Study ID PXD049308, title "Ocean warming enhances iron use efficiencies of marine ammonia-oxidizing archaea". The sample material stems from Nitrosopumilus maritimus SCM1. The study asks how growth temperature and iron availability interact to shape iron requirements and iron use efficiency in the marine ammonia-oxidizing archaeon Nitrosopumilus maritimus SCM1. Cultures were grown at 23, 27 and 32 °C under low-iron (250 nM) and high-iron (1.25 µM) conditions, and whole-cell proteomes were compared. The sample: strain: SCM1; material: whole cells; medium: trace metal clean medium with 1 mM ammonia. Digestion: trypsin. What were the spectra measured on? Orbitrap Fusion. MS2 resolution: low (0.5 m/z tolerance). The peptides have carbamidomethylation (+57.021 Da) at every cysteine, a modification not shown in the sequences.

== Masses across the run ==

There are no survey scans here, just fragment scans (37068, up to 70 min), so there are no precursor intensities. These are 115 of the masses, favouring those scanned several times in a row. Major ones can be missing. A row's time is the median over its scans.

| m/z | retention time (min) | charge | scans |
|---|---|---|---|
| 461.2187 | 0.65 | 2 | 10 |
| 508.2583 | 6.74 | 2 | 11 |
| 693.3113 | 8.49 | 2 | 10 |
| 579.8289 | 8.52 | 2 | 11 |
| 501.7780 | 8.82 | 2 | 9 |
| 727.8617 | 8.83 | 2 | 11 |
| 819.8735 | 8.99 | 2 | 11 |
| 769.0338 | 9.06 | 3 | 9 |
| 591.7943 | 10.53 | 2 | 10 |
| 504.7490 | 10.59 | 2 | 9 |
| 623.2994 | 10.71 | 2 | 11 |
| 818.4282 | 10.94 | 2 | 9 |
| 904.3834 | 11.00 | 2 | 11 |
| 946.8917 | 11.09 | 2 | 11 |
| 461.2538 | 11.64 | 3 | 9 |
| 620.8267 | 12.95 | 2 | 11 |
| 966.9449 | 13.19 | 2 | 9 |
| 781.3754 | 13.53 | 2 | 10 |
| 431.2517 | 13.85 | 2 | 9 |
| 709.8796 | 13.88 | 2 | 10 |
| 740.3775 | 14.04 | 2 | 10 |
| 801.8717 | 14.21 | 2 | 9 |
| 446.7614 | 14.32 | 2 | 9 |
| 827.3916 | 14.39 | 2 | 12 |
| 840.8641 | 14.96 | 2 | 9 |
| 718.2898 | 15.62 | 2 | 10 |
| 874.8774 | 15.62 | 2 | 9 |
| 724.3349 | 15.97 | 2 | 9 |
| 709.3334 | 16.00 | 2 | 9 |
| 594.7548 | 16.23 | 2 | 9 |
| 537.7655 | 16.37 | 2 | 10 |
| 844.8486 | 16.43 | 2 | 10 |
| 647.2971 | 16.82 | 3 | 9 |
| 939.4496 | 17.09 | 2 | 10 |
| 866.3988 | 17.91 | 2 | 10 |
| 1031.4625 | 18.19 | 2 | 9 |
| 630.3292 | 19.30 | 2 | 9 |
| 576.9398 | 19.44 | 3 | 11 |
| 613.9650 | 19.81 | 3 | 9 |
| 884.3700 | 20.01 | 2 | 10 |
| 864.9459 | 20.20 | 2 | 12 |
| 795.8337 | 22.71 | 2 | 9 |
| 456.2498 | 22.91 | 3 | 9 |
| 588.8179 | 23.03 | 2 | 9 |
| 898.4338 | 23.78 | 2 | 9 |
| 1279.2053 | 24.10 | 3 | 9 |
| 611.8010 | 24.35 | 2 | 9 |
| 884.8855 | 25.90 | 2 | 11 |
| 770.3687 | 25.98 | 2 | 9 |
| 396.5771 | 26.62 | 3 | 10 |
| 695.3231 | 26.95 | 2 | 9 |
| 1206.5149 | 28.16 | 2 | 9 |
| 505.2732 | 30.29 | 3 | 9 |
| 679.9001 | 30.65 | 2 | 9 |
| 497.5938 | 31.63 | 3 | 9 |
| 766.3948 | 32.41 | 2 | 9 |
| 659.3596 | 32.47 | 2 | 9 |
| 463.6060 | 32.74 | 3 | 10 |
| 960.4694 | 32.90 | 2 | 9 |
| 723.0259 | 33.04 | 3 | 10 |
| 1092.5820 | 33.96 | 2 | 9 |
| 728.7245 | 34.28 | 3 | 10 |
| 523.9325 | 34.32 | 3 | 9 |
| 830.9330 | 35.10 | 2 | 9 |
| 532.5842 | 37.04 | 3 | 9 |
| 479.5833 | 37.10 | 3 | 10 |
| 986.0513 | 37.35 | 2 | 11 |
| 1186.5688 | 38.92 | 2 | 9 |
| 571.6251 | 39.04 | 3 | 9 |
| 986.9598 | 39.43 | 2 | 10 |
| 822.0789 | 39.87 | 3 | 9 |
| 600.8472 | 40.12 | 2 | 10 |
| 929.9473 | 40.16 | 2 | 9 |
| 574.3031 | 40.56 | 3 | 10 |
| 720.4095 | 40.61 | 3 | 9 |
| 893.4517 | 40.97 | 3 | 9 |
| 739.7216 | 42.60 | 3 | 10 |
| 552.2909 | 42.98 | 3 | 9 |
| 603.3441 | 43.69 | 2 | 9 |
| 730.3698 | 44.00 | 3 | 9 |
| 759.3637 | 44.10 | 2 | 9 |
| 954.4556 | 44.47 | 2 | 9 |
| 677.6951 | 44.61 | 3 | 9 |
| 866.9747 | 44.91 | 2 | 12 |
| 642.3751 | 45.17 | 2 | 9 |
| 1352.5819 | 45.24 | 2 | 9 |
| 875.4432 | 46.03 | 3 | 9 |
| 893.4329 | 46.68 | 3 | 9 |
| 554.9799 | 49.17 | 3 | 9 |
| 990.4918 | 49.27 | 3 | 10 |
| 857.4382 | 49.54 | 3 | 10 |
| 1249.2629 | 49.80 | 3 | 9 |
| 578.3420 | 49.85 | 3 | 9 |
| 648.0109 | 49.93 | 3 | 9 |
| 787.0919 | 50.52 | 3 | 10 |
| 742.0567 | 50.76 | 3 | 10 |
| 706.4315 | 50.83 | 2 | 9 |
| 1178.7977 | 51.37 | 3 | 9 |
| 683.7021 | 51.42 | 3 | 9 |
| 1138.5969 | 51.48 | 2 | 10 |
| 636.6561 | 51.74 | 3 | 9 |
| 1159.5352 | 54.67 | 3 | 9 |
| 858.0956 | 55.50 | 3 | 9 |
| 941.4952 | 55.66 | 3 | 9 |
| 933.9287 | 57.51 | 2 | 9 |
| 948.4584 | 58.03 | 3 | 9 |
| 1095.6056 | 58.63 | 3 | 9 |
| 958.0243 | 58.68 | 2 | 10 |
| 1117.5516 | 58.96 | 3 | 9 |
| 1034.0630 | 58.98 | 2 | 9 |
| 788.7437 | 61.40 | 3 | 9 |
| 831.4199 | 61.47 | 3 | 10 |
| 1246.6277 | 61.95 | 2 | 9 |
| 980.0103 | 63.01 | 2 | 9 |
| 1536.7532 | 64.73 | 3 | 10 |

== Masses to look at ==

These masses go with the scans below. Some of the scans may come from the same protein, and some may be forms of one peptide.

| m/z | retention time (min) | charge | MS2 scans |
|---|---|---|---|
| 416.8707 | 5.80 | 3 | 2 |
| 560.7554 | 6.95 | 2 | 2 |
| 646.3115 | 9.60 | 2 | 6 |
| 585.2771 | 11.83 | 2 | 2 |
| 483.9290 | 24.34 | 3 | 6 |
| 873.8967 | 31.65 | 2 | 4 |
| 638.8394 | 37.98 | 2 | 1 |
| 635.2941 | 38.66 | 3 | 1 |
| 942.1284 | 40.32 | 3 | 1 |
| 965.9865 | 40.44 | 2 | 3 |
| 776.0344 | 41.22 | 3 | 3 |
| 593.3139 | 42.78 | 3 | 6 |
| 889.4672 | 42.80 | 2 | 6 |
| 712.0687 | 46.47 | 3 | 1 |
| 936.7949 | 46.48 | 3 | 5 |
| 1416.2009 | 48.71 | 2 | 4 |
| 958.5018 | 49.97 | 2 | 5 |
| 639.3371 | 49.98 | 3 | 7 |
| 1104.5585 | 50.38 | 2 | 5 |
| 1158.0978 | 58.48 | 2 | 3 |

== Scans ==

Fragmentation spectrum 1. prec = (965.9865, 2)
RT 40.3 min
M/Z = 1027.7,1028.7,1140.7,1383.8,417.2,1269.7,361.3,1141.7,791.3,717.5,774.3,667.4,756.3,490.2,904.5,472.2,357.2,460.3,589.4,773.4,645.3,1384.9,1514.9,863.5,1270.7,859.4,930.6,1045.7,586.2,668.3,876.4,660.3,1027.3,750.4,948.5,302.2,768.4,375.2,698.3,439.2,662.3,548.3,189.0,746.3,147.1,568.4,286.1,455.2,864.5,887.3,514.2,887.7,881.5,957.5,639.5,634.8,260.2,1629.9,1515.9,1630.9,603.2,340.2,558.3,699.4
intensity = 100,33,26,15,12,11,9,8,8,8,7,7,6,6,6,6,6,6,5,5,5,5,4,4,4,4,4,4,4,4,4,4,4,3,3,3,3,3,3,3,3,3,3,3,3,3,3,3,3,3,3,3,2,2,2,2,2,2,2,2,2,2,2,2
Annotated peaks: 147.1 [y1] | 260.2 [y2] | 361.3 [y3] | 460.3 [y4] | 589.4 [y5] | 717.5 [y6] | 930.6 [y8] | 1027.7 [y9] | 1140.7 [y10] | 1269.7 [y11] | 1383.8 [y12] | 1514.9 [y13] | 1629.9 [y14] | 189.0 [b2] | 302.2 [b3] | 417.2 [b4] | 548.3 [b5] | 662.3 [b6] | 791.3 [b7] | 904.5 [b8] | 645.3 [b6-17] | 773.4 [b7-18] | 774.3 [b7-17] | 887.3 [b8-17] | 1028.7 [y9 iso1] | 1141.7 [y10 iso1] | 1270.7 [y11 iso1] | 1384.9 [y12 iso1] | 1515.9 [y13 iso1] | 1630.9 [y14 iso1]
Best match: MGLDMNELPNVQEVTIK, almost certain
From: Nascent polypeptide-associated complex protein (nac, A9A620)

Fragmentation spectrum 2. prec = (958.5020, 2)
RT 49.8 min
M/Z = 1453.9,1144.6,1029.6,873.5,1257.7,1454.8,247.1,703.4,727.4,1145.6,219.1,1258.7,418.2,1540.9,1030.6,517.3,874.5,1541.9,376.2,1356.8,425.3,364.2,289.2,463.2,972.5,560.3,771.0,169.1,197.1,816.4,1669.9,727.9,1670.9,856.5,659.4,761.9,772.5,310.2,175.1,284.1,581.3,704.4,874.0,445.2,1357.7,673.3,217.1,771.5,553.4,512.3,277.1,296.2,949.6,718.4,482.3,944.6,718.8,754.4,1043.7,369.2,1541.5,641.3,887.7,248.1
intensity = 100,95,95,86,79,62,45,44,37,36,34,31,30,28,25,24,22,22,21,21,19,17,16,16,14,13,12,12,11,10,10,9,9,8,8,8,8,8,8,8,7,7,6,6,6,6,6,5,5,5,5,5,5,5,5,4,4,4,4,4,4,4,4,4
Annotated peaks: 175.1 [y1] | 289.2 [y2] | 418.2 [y3] | 517.3 [y4] | 703.4 [y5] | 816.4 [y6] | 873.5 [y7] | 972.5 [y8] | 1029.6 [y9] | 1144.6 [y10] | 1257.7 [y11] | 1356.8 [y12] | 1453.9 [y13] | 727.4 [y13(2+)] | 1540.9 [y14] | 771.0 [y14(2+)] | 1669.9 [y15] | 247.1 [b2] | 376.2 [b3] | 463.2 [b4] | 560.3 [b5] | 659.4 [b6] | 772.5 [b7] | 887.7 [b8] | 944.6 [b9] | 1043.7 [b10] | 856.5 [y7-17] | 718.4 [y13-18(2+)] | 761.9 [y14-18(2+)] | 445.2 [b4-18] | 641.3 [b6-18] | 754.4 [b7-18] | 219.1 [a2] | 949.6 [p-18(2+)] | 704.4 [y5 iso1] | 1030.6 [y9 iso1] | 1145.6 [y10 iso1] | 1258.7 [y11 iso1] | 1357.7 [y12 iso1] | 1454.8 [y13 iso1] | 1670.9 [y15 iso1]
Best match: VFESPVLDGVGLWVENR, almost certain
From: Myo-inositol-1-phosphate synthase (Nmar_0649, A9A3B6)

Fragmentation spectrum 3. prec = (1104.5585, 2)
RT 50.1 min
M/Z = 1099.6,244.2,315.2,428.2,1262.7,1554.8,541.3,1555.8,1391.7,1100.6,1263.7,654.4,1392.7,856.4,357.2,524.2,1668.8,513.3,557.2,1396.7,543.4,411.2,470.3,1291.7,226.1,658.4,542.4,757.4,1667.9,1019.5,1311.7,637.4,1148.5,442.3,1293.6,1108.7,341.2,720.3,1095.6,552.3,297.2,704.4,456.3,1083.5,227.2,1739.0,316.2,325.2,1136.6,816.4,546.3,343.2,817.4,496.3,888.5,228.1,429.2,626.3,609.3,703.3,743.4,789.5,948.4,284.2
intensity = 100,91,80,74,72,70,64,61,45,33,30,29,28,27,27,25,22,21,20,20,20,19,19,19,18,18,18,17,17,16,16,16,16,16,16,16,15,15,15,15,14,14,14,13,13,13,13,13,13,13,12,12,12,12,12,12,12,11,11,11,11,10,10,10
Annotated peaks: 244.2 [y2] | 357.2 [y3] | 543.4 [y4] | 658.4 [y5] | 757.4 [y6] | 888.5 [y7] | 1099.6 [y9] | 1262.7 [y10] | 1391.7 [y11] | 1554.8 [y12] | 1667.9 [y13] | 1739.0 [y14] | 341.2 [b3] | 470.3 [b4] | 541.3 [b5] | 654.4 [b6] | 817.4 [b7] | 226.1 [y2-18] | 524.2 [b5-17] | 637.4 [b6-17] | 442.3 [a4] | 513.3 [a5] | 626.3 [a6] | 789.5 [a7] | 1095.6 [p-18(2+)] | 542.4 [b5 iso1] | 1100.6 [y9 iso1] | 1263.7 [y10 iso1] | 1392.7 [y11 iso1] | 1555.8 [y12 iso1]
Best match: LINEAIYEYPNMVDWIPK, almost certain
From: Myo-inositol-1-phosphate synthase (Nmar_0649, A9A3B6)

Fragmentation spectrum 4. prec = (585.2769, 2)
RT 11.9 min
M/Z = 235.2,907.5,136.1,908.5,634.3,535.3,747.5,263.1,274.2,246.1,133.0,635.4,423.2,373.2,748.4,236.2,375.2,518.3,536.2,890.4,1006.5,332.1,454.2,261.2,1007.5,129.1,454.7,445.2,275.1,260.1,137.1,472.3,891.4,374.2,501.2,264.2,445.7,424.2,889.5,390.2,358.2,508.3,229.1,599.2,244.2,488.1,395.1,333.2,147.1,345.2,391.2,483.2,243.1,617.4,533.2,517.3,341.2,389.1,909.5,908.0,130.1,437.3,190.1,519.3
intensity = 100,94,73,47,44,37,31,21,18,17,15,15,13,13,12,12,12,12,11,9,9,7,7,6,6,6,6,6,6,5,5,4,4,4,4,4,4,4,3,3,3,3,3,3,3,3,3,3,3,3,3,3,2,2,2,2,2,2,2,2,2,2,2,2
Annotated peaks: 147.1 [y1] | 261.2 [y2] | 375.2 [y3] | 535.3 [y4] | 634.3 [y5] | 747.5 [y6] | 907.5 [y7] | 454.2 [y7(2+)] | 1006.5 [y8] | 263.1 [b2] | 423.2 [b3] | 635.4 [b5] | 129.1 [y1-18] | 244.2 [y2-17] | 358.2 [y3-17] | 517.3 [y4-18] | 889.5 [y7-18] | 890.4 [y7-17] | 246.1 [b2-17] | 518.3 [b4-18] | 235.2 [a2] | 395.1 [a3] | 508.3 [a4] | 424.2 [b3 iso1] | 519.3 [b4-18 iso1] | 748.4 [y6 iso1] | 1007.5 [y8 iso1]
Best match: YVCLVCNNK, almost certain
From: Uncharacterized protein (Nmar_0716, A9A4C3)

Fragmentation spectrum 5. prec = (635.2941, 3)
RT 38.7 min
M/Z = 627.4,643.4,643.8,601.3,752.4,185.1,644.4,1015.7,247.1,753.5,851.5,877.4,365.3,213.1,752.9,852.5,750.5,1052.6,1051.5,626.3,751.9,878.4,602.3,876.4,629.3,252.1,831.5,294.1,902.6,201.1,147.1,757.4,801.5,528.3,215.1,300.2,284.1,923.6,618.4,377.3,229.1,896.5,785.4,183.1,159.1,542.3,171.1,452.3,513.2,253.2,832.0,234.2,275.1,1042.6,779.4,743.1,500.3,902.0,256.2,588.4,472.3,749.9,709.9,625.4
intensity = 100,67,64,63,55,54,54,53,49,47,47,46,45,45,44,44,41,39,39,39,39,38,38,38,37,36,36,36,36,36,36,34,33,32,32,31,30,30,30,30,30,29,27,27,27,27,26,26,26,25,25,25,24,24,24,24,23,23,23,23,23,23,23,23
Annotated peaks: 147.1 [y1] | 234.2 [y2] | 528.3 [y4] | 779.4 [y6] | 643.4 [y10(2+)] | 275.1 [b2-17] | 629.3 [p-18(3+)]
Best match: QYDPDPFYVNHFFSK, highly likely
From: Uncharacterized protein (Nmar_1593, A9A611)

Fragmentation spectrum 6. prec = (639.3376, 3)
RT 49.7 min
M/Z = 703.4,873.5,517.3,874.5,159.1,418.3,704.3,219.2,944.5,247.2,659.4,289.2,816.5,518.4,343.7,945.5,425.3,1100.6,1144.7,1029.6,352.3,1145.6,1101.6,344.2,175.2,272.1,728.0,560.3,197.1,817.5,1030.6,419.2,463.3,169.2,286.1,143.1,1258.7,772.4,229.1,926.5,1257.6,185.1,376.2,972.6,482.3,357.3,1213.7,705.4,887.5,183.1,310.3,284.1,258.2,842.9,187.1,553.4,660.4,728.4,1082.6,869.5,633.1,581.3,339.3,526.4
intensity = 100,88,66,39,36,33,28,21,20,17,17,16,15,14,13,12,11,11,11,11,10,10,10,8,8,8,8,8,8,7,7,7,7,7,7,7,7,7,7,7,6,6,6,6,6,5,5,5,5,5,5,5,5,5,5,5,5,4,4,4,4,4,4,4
The same neutral mass as scan 2, at another charge and at about the same time. The peaks in common include that scan's y4, y5, y6, y7, y8, y9, y10 and y11.
Annotated peaks: 175.2 [y1] | 289.2 [y2] | 418.3 [y3] | 517.3 [y4] | 703.4 [y5] | 352.3 [y5(2+)] | 816.5 [y6] | 873.5 [y7] | 972.6 [y8] | 1029.6 [y9] | 1144.7 [y10] | 1257.6 [y11] | 247.2 [b2] | 376.2 [b3] | 463.3 [b4] | 560.3 [b5] | 659.4 [b6] | 772.4 [b7] | 887.5 [b8] | 944.5 [b9] | 1100.6 [b11] | 1213.7 [b12] | 272.1 [y2-17] | 229.1 [b2-18] | 869.5 [b8-18] | 926.5 [b9-18] | 1082.6 [b11-18] | 219.2 [a2] | 159.1 [W immonium] | 419.2 [y3 iso1] | 518.4 [y4 iso1] | 660.4 [b6 iso1] | 704.3 [y5 iso1] | 817.5 [y6 iso1] | 874.5 [y7 iso1] | 945.5 [b9 iso1] | 1030.6 [y9 iso1] | 1101.6 [b11 iso1] | 1145.6 [y10 iso1]
Best match: VFESPVLDGVGLWVENR, almost certain
From: Myo-inositol-1-phosphate synthase (Nmar_0649, A9A3B6)

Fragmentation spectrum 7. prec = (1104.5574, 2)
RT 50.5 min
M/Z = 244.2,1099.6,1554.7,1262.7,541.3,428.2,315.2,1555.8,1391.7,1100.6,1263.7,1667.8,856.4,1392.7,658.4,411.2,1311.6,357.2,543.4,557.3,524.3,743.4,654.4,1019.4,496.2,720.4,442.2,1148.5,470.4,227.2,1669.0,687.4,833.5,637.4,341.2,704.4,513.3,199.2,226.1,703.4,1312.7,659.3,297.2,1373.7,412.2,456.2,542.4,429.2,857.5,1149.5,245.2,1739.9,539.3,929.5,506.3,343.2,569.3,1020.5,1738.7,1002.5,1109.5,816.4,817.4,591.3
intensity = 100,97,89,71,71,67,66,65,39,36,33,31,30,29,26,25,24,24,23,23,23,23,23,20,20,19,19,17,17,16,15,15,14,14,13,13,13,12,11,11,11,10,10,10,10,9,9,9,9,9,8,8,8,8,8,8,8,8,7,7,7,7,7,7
The same precursor as scan 3 and at about the same time. Recurring here: scan 3's y4, y5, y9, y10, y11, y12, y13 and y14.
Annotated peaks: 244.2 [y2] | 357.2 [y3] | 543.4 [y4] | 658.4 [y5] | 1002.5 [y8] | 1099.6 [y9] | 1262.7 [y10] | 1391.7 [y11] | 1554.7 [y12] | 1667.8 [y13] | 1738.7 [y14] | 227.2 [b2] | 341.2 [b3] | 470.4 [b4] | 541.3 [b5] | 654.4 [b6] | 817.4 [b7] | 1109.5 [b9] | 226.1 [y2-18] | 1373.7 [y11-18] | 687.4 [y11-18(2+)] | 524.3 [b5-17] | 637.4 [b6-17] | 929.5 [b8-17] | 199.2 [a2] | 442.2 [a4] | 513.3 [a5] | 542.4 [b5 iso1] | 659.3 [y5 iso1] | 1100.6 [y9 iso1] | 1263.7 [y10 iso1] | 1392.7 [y11 iso1] | 1555.8 [y12 iso1] | 1669.0 [y13 iso1] | 1739.9 [y14 iso1]
Best match: LINEAIYEYPNMVDWIPK, almost certain
From: Myo-inositol-1-phosphate synthase (Nmar_0649, A9A3B6)

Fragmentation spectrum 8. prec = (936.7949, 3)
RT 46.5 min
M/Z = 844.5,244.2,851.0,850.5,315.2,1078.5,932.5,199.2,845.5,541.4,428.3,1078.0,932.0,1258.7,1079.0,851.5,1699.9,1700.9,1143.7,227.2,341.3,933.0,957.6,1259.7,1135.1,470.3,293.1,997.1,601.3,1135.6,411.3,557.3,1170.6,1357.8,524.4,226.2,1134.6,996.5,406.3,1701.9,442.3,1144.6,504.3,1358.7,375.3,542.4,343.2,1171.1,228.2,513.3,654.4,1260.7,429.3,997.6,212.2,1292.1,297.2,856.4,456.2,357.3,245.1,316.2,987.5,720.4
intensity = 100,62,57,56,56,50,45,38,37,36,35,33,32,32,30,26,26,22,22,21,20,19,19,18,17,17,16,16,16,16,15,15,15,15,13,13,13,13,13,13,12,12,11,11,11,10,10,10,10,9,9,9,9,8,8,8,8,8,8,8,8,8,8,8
Against scan 3, the neutral mass is about 600.26 Da heavier. Shared peaks include that scan's b3, b4, b5, b6 and y2. Moved by the same mass: scan 3's y3 to 957.6 (y8 here), y4 to 1143.7 (y9 here), y5 to 1258.7 (y10 here), y6 to 1357.8 (y11 here), y9 to 1699.9 (y14 here).
Annotated peaks: 244.2 [y2] | 375.3 [y3] | 504.3 [y4] | 844.5 [y7] | 957.6 [y8] | 1143.7 [y9] | 1258.7 [y10] | 1357.8 [y11] | 1699.9 [y14] | 850.5 [y14(2+)] | 932.0 [y15(2+)] | 996.5 [y16(2+)] | 1078.0 [y17(2+)] | 1134.6 [y18(2+)] | 227.2 [b2] | 341.3 [b3] | 470.3 [b4] | 541.4 [b5] | 654.4 [b6] | 226.2 [y2-18] | 357.3 [y3-18] | 601.3 [y5-18] | 987.5 [y16-18(2+)] | 524.4 [b5-17] | 199.2 [a2] | 442.3 [a4] | 513.3 [a5] | 542.4 [b5 iso1] | 845.5 [y7 iso1] | 1144.6 [y9 iso1] | 1259.7 [y10 iso1] | 1358.7 [y11 iso1] | 1700.9 [y14 iso1]
Best match: LINEAIYEYPNMVDWIPKDEMPK, almost certain
From: Myo-inositol-1-phosphate synthase (Nmar_0649, A9A3B6)

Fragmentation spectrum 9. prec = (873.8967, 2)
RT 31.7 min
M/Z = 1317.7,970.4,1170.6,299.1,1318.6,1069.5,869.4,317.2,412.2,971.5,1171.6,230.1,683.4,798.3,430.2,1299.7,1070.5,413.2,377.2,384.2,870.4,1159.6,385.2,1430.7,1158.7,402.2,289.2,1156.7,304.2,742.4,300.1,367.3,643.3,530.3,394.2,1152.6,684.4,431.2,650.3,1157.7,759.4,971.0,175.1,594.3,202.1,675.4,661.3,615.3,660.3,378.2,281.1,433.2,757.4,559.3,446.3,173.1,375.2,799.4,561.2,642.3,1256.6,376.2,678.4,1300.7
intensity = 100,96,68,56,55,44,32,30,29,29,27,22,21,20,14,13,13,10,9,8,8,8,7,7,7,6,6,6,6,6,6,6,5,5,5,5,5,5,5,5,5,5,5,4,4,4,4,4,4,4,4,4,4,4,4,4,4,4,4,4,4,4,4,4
Annotated peaks: 175.1 [y1] | 304.2 [y2] | 433.2 [y3] | 683.4 [y5] | 798.3 [y6] | 869.4 [y7] | 970.4 [y8] | 1069.5 [y9] | 1170.6 [y10] | 1317.7 [y11] | 1430.7 [y12] | 230.1 [b2] | 317.2 [b3] | 430.2 [b4] | 678.4 [b6] | 1152.6 [y10-18] | 1299.7 [y11-18] | 299.1 [b3-18] | 412.2 [b4-18] | 559.3 [b5-18] | 660.3 [b6-18] | 661.3 [b6-17] | 202.1 [a2] | 289.2 [a3] | 402.2 [a4] | 650.3 [a6] | 431.2 [b4 iso1] | 684.4 [y5 iso1] | 799.4 [y6 iso1] | 870.4 [y7 iso1] | 1070.5 [y9 iso1] | 1171.6 [y10 iso1] | 1300.7 [y11-18 iso1] | 1318.6 [y11 iso1]
Best match: DNSIFTVTADSYEER, almost certain
From: Nascent polypeptide-associated complex protein (nac, A9A620)

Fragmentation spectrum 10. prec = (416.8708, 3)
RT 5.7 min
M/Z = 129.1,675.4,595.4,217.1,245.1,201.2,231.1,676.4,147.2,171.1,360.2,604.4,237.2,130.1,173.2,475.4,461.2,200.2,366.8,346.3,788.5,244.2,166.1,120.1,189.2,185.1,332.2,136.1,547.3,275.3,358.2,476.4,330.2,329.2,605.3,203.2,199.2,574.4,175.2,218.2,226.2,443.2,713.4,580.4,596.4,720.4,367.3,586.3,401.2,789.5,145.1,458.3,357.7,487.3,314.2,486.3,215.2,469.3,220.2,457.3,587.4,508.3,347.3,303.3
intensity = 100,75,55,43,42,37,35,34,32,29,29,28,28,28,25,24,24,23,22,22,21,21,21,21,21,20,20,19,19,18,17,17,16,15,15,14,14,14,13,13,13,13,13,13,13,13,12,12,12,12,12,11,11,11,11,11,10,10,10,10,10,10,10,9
Annotated peaks: 147.2 [y1] | 275.3 [y2] | 346.3 [y3] | 475.4 [y4] | 604.4 [y5] | 675.4 [y6] | 788.5 [y7] | 217.1 [b2] | 332.2 [b3] | 461.2 [b4] | 231.1 [b4(2+)] | 129.1 [y1-18] | 457.3 [y4-18] | 458.3 [y4-17] | 189.2 [a2] | 314.2 [b3-18 or b6-18(2+)] | 329.2 [y3-17 or y6-18(2+)] | 574.4 [y10(2+) or b5] | 605.3 [y5 iso1] | 676.4 [y6 iso1] | 789.5 [y7 iso1]
Best match: TDDEIAEEAKK, almost certain
From: Myo-inositol-1-phosphate synthase (Nmar_0649, A9A3B6)

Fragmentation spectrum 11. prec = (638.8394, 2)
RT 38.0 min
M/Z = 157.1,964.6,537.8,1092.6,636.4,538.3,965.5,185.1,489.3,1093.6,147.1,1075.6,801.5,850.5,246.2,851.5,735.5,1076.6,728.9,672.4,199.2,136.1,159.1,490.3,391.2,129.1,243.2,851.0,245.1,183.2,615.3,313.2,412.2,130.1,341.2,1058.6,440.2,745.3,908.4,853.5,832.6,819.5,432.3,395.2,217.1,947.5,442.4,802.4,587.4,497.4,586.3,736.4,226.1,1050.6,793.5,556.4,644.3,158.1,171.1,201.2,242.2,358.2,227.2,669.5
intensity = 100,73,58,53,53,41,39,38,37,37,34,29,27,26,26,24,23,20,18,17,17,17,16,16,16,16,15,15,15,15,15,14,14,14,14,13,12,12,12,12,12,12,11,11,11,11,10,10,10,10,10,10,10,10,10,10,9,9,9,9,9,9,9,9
Annotated peaks: 147.1 [y1] | 246.2 [y2] | 432.3 [y3] | 489.3 [y4] | 636.4 [y5] | 735.5 [y6] | 850.5 [y7] | 964.6 [y8] | 1092.6 [y9] | 185.1 [b2] | 313.2 [b3] | 129.1 [y1-18] | 947.5 [y8-17] | 1075.6 [y9-17] | 537.8 [y9-18(2+)] | 157.1 [a2] | 159.1 [W immonium] | 490.3 [y4 iso1] | 736.4 [y6 iso1] | 965.5 [y8 iso1] | 1076.6 [y9-17 iso1] | 1093.6 [y9 iso1]
Best match: AIQNDVFGWVK, almost certain
From: Acylphosphatase (Nmar_0103, A9A142)

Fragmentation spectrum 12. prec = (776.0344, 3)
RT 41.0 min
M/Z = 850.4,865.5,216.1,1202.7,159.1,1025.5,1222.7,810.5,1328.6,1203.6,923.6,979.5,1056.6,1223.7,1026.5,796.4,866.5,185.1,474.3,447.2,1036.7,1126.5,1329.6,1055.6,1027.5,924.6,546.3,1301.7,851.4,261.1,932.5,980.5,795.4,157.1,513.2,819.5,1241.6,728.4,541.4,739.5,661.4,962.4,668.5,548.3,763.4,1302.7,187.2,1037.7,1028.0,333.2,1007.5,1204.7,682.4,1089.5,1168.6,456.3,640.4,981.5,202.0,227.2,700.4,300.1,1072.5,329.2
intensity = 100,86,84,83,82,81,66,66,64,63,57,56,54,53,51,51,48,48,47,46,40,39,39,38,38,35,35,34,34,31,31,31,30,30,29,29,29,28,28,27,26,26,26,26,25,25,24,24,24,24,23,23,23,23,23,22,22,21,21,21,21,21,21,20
Annotated peaks: 261.1 [y2] | 447.2 [y4] | 546.3 [y5] | 661.4 [y6] | 865.5 [y8] | 1025.5 [y9] | 513.2 [y9(2+)] | 185.1 [b2] | 1055.6 [b10] | 1202.7 [b11] | 1301.7 [b12] | 1007.5 [y9-18] | 866.5 [y8 iso1] | 1026.5 [y9 iso1] | 1203.6 [b11 iso1] | 1302.7 [b12 iso1]
Best match: LAGYGIHDIDFVCGFDVGENK, almost certain
From: Myo-inositol-1-phosphate synthase (Nmar_0649, A9A3B6)

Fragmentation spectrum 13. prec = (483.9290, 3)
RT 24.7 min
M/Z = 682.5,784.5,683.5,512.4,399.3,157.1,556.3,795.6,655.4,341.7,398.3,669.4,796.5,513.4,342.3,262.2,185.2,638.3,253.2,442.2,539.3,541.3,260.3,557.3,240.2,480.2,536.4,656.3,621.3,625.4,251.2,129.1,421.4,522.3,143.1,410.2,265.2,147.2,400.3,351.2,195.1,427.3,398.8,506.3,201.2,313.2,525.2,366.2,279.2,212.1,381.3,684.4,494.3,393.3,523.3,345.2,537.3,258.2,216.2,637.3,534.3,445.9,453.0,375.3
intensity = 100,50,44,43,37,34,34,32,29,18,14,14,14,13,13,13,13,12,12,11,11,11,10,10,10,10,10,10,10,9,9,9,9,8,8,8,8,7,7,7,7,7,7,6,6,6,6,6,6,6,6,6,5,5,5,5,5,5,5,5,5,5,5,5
Annotated peaks: 147.2 [y1] | 262.2 [y2] | 399.3 [y3] | 512.4 [y4] | 625.4 [y5] | 313.2 [y5(2+)] | 682.5 [y6] | 341.7 [y6(2+)] | 795.6 [y7] | 398.3 [y7(2+)] | 212.1 [b2] | 427.3 [b4] | 556.3 [b5] | 655.4 [b6] | 381.3 [y3-18] | 494.3 [y4-18] | 195.1 [b2-17] | 410.2 [b4-17] | 539.3 [b5-17] | 637.3 [b6-18] | 638.3 [b6-17] | 400.3 [y3 iso1] | 513.4 [y4 iso1] | 557.3 [b5 iso1] | 656.3 [b6 iso1] | 683.5 [y6 iso1] | 796.5 [y7 iso1]
Best match: NPSQEVIGIIHDK, almost certain
From: Myo-inositol-1-phosphate synthase (Nmar_0649, A9A3B6)

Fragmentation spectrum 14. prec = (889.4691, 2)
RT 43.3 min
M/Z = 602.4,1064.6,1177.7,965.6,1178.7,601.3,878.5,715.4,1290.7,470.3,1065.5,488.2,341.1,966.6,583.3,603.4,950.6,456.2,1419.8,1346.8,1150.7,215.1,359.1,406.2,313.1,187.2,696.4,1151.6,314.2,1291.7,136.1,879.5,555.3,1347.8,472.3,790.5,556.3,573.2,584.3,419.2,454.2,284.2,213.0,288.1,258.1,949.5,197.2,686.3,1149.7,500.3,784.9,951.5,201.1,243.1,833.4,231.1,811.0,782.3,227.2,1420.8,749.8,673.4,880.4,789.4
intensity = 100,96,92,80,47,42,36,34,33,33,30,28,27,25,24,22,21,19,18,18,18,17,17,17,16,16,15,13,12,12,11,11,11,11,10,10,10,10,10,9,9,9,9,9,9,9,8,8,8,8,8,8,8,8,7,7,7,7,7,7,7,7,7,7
Annotated peaks: 406.2 [y4] | 602.4 [y6] | 715.4 [y7] | 878.5 [y8] | 965.6 [y9] | 1064.6 [y10] | 1177.7 [y11] | 1290.7 [y12] | 1419.8 [y13] | 231.1 [b2] | 288.1 [b3] | 359.1 [b4] | 488.2 [b5] | 601.3 [b6] | 213.0 [b2-18] | 341.1 [b4-18] | 470.3 [b5-18] | 583.3 [b6-18] | 696.4 [b7-18] | 136.1 [Y immonium] | 603.4 [y6 iso1] | 879.5 [y8 iso1] | 966.6 [y9 iso1] | 1065.5 [y10 iso1] | 1178.7 [y11 iso1] | 1291.7 [y12 iso1] | 1420.8 [y13 iso1]
Best match: ETGAEIIVSYLPVGSDK, almost certain
From: Myo-inositol-1-phosphate synthase (Nmar_0649, A9A3B6)

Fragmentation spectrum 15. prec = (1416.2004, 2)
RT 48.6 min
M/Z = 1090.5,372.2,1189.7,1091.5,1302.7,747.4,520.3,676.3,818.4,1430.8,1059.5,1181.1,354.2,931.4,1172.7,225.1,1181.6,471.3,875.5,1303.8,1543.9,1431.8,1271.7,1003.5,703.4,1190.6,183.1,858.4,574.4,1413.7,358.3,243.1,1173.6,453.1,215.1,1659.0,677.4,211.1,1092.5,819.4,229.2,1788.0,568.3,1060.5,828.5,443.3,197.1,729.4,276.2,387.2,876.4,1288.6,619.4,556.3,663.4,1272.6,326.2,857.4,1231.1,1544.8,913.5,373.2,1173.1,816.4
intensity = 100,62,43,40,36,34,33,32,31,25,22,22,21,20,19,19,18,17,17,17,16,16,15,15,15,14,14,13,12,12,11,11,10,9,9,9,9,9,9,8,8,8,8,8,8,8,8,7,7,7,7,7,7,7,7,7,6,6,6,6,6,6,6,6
Annotated peaks: 276.2 [y2] | 520.3 [y4] | 619.4 [y5] | 676.3 [y6] | 747.4 [y7] | 875.5 [y8] | 1003.5 [y9] | 1090.5 [y10] | 1189.7 [y11] | 1302.7 [y12] | 1430.8 [y13] | 1543.9 [y14] | 1659.0 [y15] | 1788.0 [y16] | 1181.1 [y21(2+)] | 243.1 [b2] | 372.2 [b3] | 471.3 [b4] | 568.3 [b5] | 828.5 [b7] | 1173.6 [b10] | 1288.6 [b11] | 387.2 [y3-18] | 729.4 [y7-18] | 857.4 [y8-18] | 858.4 [y8-17] | 1413.7 [y13-17] | 225.1 [b2-18] | 354.2 [b3-18] | 453.1 [b4-18] | 663.4 [b6-18] | 215.1 [a2] | 443.3 [a4] | 373.2 [b3 iso1] | 677.4 [y6 iso1] | 876.4 [y8 iso1] | 1091.5 [y10 iso1] | 1190.6 [y11 iso1] | 1303.8 [y12 iso1] | 1431.8 [y13 iso1] | 1544.8 [y14 iso1]
Best match: ELEVPIFSEEDIQLVSQQAGVDEEK, almost certain
From: Nascent polypeptide-associated complex protein (nac, A9A620)

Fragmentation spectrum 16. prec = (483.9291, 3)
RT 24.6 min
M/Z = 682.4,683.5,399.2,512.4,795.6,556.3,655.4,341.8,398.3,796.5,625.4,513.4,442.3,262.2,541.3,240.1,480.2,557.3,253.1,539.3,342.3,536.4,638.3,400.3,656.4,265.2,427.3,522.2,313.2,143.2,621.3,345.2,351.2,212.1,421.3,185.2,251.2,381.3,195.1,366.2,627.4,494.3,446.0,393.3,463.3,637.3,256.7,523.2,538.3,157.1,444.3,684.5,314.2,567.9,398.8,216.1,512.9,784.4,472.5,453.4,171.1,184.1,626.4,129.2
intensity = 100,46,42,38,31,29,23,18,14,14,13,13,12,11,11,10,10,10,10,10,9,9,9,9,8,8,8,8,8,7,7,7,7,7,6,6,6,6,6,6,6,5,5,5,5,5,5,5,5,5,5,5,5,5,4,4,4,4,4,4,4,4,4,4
The same precursor as scan 13 and at about the same time. Shared peaks include scan 13's y2, y3, y4, y5, y6, y6(2+), y7 and y7(2+).
Annotated peaks: 262.2 [y2] | 399.2 [y3] | 512.4 [y4] | 625.4 [y5] | 682.4 [y6] | 341.8 [y6(2+)] | 795.6 [y7] | 398.3 [y7(2+)] | 212.1 [b2] | 427.3 [b4] | 556.3 [b5] | 655.4 [b6] | 129.2 [y1-18] | 381.3 [y3-18] | 494.3 [y4-18] | 195.1 [b2-17] | 538.3 [b5-18] | 539.3 [b5-17] | 637.3 [b6-18] | 638.3 [b6-17] | 184.1 [a2] | 400.3 [y3 iso1] | 557.3 [b5 iso1] | 626.4 [y5 iso1] | 656.4 [b6 iso1] | 683.5 [y6 iso1] | 796.5 [y7 iso1]
Best match: NPSQEVIGIIHDK, almost certain
From: Myo-inositol-1-phosphate synthase (Nmar_0649, A9A3B6)

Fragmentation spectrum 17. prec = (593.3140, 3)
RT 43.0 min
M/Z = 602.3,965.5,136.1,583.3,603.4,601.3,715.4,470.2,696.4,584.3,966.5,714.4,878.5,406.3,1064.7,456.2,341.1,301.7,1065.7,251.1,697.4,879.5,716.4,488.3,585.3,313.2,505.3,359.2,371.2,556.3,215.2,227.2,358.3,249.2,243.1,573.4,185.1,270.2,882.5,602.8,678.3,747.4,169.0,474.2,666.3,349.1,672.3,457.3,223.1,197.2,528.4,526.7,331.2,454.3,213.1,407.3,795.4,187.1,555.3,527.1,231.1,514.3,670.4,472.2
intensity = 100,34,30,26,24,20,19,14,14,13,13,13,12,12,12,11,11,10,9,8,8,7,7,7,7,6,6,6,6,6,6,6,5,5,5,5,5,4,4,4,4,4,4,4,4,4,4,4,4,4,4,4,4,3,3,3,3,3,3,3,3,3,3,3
The same neutral mass as scan 14, in a different charge state and at about the same time. The peaks in common include scan 14's b4, b6, y4, y6, y7, y8, y9 and y10.
Annotated peaks: 349.1 [y3] | 406.3 [y4] | 505.3 [y5] | 602.3 [y6] | 715.4 [y7] | 878.5 [y8] | 965.5 [y9] | 1064.7 [y10] | 231.1 [b2] | 359.2 [b4] | 601.3 [b6] | 714.4 [b7] | 213.1 [b2-18] | 270.2 [b3-18] | 341.1 [b4-18] | 470.2 [b5-18] | 583.3 [b6-18] | 696.4 [b7-18] | 795.4 [b8-18] | 882.5 [b9-18] | 136.1 [Y immonium] | 716.4 [y7 iso1] | 879.5 [y8 iso1] | 966.5 [y9 iso1] | 1065.7 [y10 iso1]
Best match: ETGAEIIVSYLPVGSDK, almost certain
From: Myo-inositol-1-phosphate synthase (Nmar_0649, A9A3B6)

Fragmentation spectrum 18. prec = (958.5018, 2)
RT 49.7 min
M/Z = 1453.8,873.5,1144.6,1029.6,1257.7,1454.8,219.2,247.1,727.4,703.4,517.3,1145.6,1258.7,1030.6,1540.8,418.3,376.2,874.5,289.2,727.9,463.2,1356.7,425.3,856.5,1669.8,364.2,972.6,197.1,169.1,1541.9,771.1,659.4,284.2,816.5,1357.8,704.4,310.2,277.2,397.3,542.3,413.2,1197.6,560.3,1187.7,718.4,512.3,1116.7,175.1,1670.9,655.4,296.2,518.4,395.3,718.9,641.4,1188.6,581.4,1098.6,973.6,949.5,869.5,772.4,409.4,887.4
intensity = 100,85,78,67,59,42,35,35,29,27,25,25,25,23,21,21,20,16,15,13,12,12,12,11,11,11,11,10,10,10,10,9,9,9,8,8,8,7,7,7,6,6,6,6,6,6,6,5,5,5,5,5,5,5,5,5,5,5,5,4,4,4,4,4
Same precursor as scan 2 and at about the same time. Recurring here: that scan's y10, y11, y12, y13, y13(2+), y14, y14(2+) and y15.
Annotated peaks: 175.1 [y1] | 289.2 [y2] | 418.3 [y3] | 517.3 [y4] | 703.4 [y5] | 816.5 [y6] | 873.5 [y7] | 972.6 [y8] | 1029.6 [y9] | 1144.6 [y10] | 1257.7 [y11] | 1356.7 [y12] | 1453.8 [y13] | 727.4 [y13(2+)] | 1540.8 [y14] | 771.1 [y14(2+)] | 1669.8 [y15] | 247.1 [b2] | 376.2 [b3] | 463.2 [b4] | 560.3 [b5] | 659.4 [b6] | 772.4 [b7] | 887.4 [b8] | 856.5 [y7-17] | 718.4 [y13-18(2+)] | 542.3 [b5-18] | 641.4 [b6-18] | 869.5 [b8-18] | 219.2 [a2] | 949.5 [p-18(2+)] | 518.4 [y4 iso1] | 704.4 [y5 iso1] | 874.5 [y7 iso1] | 973.6 [y8 iso1] | 1030.6 [y9 iso1] | 1145.6 [y10 iso1] | 1258.7 [y11 iso1] | 1357.8 [y12 iso1] | 1454.8 [y13 iso1] | 1541.9 [y14 iso1] | 1670.9 [y15 iso1]
Best match: VFESPVLDGVGLWVENR, almost certain
From: Myo-inositol-1-phosphate synthase (Nmar_0649, A9A3B6)

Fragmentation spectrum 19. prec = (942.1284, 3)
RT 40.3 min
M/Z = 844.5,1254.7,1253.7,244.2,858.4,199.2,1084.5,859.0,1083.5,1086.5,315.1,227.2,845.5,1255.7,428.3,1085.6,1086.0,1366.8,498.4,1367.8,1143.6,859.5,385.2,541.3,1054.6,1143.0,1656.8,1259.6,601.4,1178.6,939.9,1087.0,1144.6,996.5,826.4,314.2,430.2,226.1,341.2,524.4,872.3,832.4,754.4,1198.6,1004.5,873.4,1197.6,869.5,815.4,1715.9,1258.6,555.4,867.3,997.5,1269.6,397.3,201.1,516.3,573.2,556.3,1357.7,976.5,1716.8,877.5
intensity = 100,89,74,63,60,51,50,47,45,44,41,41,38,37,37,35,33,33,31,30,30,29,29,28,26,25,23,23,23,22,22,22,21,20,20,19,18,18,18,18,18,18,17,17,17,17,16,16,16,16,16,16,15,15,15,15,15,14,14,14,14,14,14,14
Against scan 8, this peptide measures about 16.00 Da heavier. The peaks in common include that scan's b2, b3, b5, y2, y7, y9, y10 and y11. Moved by the same mass, divided by the ion's charge: that scan's y14 to 1715.9, y14(2+) to 858.4, y15(2+) to 939.9, y16(2+) to 1004.5, y17(2+) to 1086.0.
Annotated peaks: 244.2 [y2] | 844.5 [y7] | 1143.6 [y9] | 1258.6 [y10] | 1357.7 [y11] | 1715.9 [y14] | 858.4 [y14(2+)] | 939.9 [y15(2+)] | 1004.5 [y16(2+)] | 1086.0 [y17(2+)] | 1143.0 [y18(2+)] | 227.2 [b2] | 341.2 [b3] | 541.3 [b5] | 555.4 [b9(2+)] | 226.1 [y2-18] | 826.4 [y7-18] | 832.4 [b14-18(2+)] | 199.2 [a2] | 845.5 [y7 iso1] | 1144.6 [y9 iso1] | 1716.8 [y14 iso1]
Best match: LINEAIYEYPNM[+15.9949]VDWIPKDEMPK, almost certain
From: Myo-inositol-1-phosphate synthase (Nmar_0649, A9A3B6)

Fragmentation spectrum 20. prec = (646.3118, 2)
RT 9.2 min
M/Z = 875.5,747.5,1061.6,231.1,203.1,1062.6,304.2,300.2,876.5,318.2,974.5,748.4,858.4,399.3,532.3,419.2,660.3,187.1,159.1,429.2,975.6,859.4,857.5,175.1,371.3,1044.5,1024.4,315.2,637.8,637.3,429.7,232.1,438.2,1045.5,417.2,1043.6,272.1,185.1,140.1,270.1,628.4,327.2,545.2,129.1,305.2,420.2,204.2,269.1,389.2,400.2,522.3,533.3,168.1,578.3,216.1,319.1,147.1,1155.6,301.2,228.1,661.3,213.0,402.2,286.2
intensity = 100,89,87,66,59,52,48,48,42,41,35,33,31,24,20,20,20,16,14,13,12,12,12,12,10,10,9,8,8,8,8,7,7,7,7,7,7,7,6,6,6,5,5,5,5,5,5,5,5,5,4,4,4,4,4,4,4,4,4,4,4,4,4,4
Annotated peaks: 175.1 [y1] | 304.2 [y2] | 419.2 [y3] | 532.3 [y4] | 660.3 [y5] | 747.5 [y6] | 875.5 [y7] | 438.2 [y7(2+)] | 974.5 [y8] | 1061.6 [y9] | 231.1 [b2] | 318.2 [b3] | 417.2 [b4] | 545.2 [b5] | 286.2 [y2-18] | 402.2 [y3-17] | 857.5 [y7-18] | 858.4 [y7-17] | 429.2 [y7-18(2+)] | 1043.6 [y9-18] | 1044.5 [y9-17] | 213.0 [b2-18] | 300.2 [b3-18] | 399.3 [b4-18] | 203.1 [a2] | 389.2 [a4] | 637.3 [p-18(2+)] | 420.2 [y3 iso1] | 533.3 [y4 iso1] | 661.3 [y5 iso1] | 748.4 [y6 iso1] | 859.4 [y7-17 iso1] | 876.5 [y7 iso1] | 975.6 [y8 iso1] | 1045.5 [y9-17 iso1] | 1062.6 [y9 iso1]
Best match: TESVQSQLDER, almost certain
From: Myo-inositol-1-phosphate synthase (Nmar_0649, A9A3B6)

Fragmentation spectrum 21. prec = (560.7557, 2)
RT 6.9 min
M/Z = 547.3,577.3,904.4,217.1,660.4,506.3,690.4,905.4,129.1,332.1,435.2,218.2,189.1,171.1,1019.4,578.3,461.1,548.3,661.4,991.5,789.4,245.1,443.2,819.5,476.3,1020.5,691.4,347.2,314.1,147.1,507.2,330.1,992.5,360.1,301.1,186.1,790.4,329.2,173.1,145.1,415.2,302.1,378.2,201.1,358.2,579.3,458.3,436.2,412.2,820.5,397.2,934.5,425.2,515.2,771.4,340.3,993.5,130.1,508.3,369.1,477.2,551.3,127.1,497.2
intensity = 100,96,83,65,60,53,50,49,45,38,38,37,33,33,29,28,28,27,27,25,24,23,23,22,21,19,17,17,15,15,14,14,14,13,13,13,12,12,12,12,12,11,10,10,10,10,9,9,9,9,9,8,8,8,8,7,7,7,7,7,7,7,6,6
Against scan 10, this peptide measures about 128.09 Da lighter. Recurring here: that scan's b2, b3, b4 and y1. Moved by the same mass: scan 10's y4 to 347.2 (y3 here), y5 to 476.3 (y4 here), y6 to 547.3 (y5 here), y7 to 660.4 (y6 here).
Annotated peaks: 147.1 [y1] | 347.2 [y3] | 476.3 [y4] | 547.3 [y5] | 660.4 [y6] | 789.4 [y7] | 904.4 [y8] | 1019.4 [y9] | 217.1 [b2] | 332.1 [b3] | 461.1 [b4] | 129.1 [y1-18] | 329.2 [y3-18] | 330.1 [y3-17] | 458.3 [y4-18] | 771.4 [y7-18] | 314.1 [b3-18] | 443.2 [b4-18] | 189.1 [a2] | 477.2 [y4 iso1] | 548.3 [y5 iso1] | 661.4 [y6 iso1] | 790.4 [y7 iso1] | 905.4 [y8 iso1] | 1020.5 [y9 iso1]
Best match: TDDEIAEEAK, almost certain
From: Myo-inositol-1-phosphate synthase (Nmar_0649, A9A3B6)

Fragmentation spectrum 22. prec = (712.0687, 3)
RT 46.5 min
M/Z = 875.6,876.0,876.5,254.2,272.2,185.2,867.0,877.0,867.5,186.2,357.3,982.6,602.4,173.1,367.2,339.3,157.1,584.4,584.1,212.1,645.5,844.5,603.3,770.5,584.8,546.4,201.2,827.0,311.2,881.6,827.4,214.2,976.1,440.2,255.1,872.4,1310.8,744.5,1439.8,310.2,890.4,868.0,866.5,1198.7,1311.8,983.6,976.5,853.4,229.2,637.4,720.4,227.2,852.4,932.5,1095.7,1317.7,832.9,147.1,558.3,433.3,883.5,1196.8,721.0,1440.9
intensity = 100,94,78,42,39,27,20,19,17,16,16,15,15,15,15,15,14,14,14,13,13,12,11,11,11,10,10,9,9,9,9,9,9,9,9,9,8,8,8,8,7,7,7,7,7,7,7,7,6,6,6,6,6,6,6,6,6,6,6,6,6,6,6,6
Annotated peaks: 147.1 [y1] | 433.3 [y4] | 546.4 [y5] | 645.5 [y6] | 744.5 [y7] | 881.6 [y8] | 982.6 [y9] | 1095.7 [y10] | 1196.8 [y11] | 1310.8 [y12] | 1439.8 [y13] | 720.4 [y13(2+)] | 827.0 [y15(2+)] | 875.6 [y16(2+)] | 584.4 [y16(3+)] | 932.5 [y17(2+)] | 185.2 [b2] | 272.2 [b3] | 201.2 [y2-17] | 866.5 [y16-18(2+)] | 254.2 [b3-18] | 367.2 [b4-18] | 157.1 [a2] | 357.3 [a4] | 983.6 [y9 iso1] | 1311.8 [y12 iso1] | 1440.9 [y13 iso1]
Best match: LASIPNVENTITHVVLNTAK, almost certain
From: Transcriptional regulator, AsnC family (Nmar_0738, A9A4E5)

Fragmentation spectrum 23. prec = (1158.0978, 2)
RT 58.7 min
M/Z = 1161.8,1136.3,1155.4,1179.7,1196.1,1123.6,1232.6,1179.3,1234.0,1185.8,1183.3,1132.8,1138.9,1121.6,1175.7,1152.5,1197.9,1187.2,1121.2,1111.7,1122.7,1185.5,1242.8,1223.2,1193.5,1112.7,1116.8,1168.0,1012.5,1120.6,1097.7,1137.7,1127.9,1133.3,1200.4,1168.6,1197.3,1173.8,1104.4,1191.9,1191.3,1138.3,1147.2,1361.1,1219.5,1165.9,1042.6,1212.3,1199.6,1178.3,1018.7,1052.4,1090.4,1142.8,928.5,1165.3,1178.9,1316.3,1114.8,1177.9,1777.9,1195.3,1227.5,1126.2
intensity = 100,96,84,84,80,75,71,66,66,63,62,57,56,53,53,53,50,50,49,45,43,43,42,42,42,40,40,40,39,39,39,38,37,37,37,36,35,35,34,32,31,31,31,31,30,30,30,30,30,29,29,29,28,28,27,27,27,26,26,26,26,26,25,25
Annotated peaks: 928.5 [y7] | 1104.4 [b11]
Best match: VGLVGIGNCFSGLIQGIEYYR, about even
From: Myo-inositol-1-phosphate synthase (Nmar_0649, A9A3B6), if the peptide is right

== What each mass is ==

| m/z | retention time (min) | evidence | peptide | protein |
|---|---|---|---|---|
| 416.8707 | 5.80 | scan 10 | TDDEIAEEAKK | Myo-inositol-1-phosphate synthase (A9A3B6) |
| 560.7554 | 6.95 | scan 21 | TDDEIAEEAK | Myo-inositol-1-phosphate synthase (A9A3B6) |
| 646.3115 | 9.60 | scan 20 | TESVQSQLDER | Myo-inositol-1-phosphate synthase (A9A3B6) |
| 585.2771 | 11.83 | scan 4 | YVCLVCNNK | Uncharacterized protein (A9A4C3) |
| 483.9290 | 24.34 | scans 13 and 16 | NPSQEVIGIIHDK | Myo-inositol-1-phosphate synthase (A9A3B6) |
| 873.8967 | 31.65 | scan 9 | DNSIFTVTADSYEER | nac |
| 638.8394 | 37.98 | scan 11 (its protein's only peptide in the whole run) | AIQNDVFGWVK | Acylphosphatase (A9A142) (rests on one peptide) |
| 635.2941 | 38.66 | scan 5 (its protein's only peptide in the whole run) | QYDPDPFYVNHFFSK | Uncharacterized protein (A9A611) (rests on one peptide) |
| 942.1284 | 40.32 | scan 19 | LINEAIYEYPNM[+15.9949]VDWIPKDEMPK | Myo-inositol-1-phosphate synthase (A9A3B6) |
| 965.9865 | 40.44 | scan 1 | MGLDMNELPNVQEVTIK | nac |
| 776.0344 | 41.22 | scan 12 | LAGYGIHDIDFVCGFDVGENK | Myo-inositol-1-phosphate synthase (A9A3B6) |
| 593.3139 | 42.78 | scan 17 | ETGAEIIVSYLPVGSDK | Myo-inositol-1-phosphate synthase (A9A3B6) |
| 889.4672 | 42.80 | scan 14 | ETGAEIIVSYLPVGSDK | Myo-inositol-1-phosphate synthase (A9A3B6) |
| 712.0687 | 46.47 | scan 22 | LASIPNVENTITHVVLNTAK | Transcriptional regulator, AsnC family (A9A4E5) |
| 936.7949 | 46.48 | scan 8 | LINEAIYEYPNMVDWIPKDEMPK | Myo-inositol-1-phosphate synthase (A9A3B6) |
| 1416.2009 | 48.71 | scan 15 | ELEVPIFSEEDIQLVSQQAGVDEEK | nac |
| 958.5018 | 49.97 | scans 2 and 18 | VFESPVLDGVGLWVENR | Myo-inositol-1-phosphate synthase (A9A3B6) |
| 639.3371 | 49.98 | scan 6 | VFESPVLDGVGLWVENR | Myo-inositol-1-phosphate synthase (A9A3B6) |
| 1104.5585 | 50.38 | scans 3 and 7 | LINEAIYEYPNMVDWIPK | Myo-inositol-1-phosphate synthase (A9A3B6) |
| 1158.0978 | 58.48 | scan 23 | VGLVGIGNCFSGLIQGIEYYR (uncertain) | Myo-inositol-1-phosphate synthase (A9A3B6), if the peptide is right |

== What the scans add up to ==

- Scans 1, 9 and 15: 3 peptides of Nascent polypeptide-associated complex protein (nac, A9A620). These scans cover residues 16-32 and 52-91 of its 113 residues.
- Scans 2, 3, 6, 7, 8, 10, 12, 13, 14, 16, 17, 18, 19, 20 and 21: 9 peptides of Myo-inositol-1-phosphate synthase (Nmar_0649, A9A3B6). These scans cover residues 29-62, 66-88, 93-109, 118-128, 132-148 and 249-259 of its 364 residues. Scan 23 may belong here too.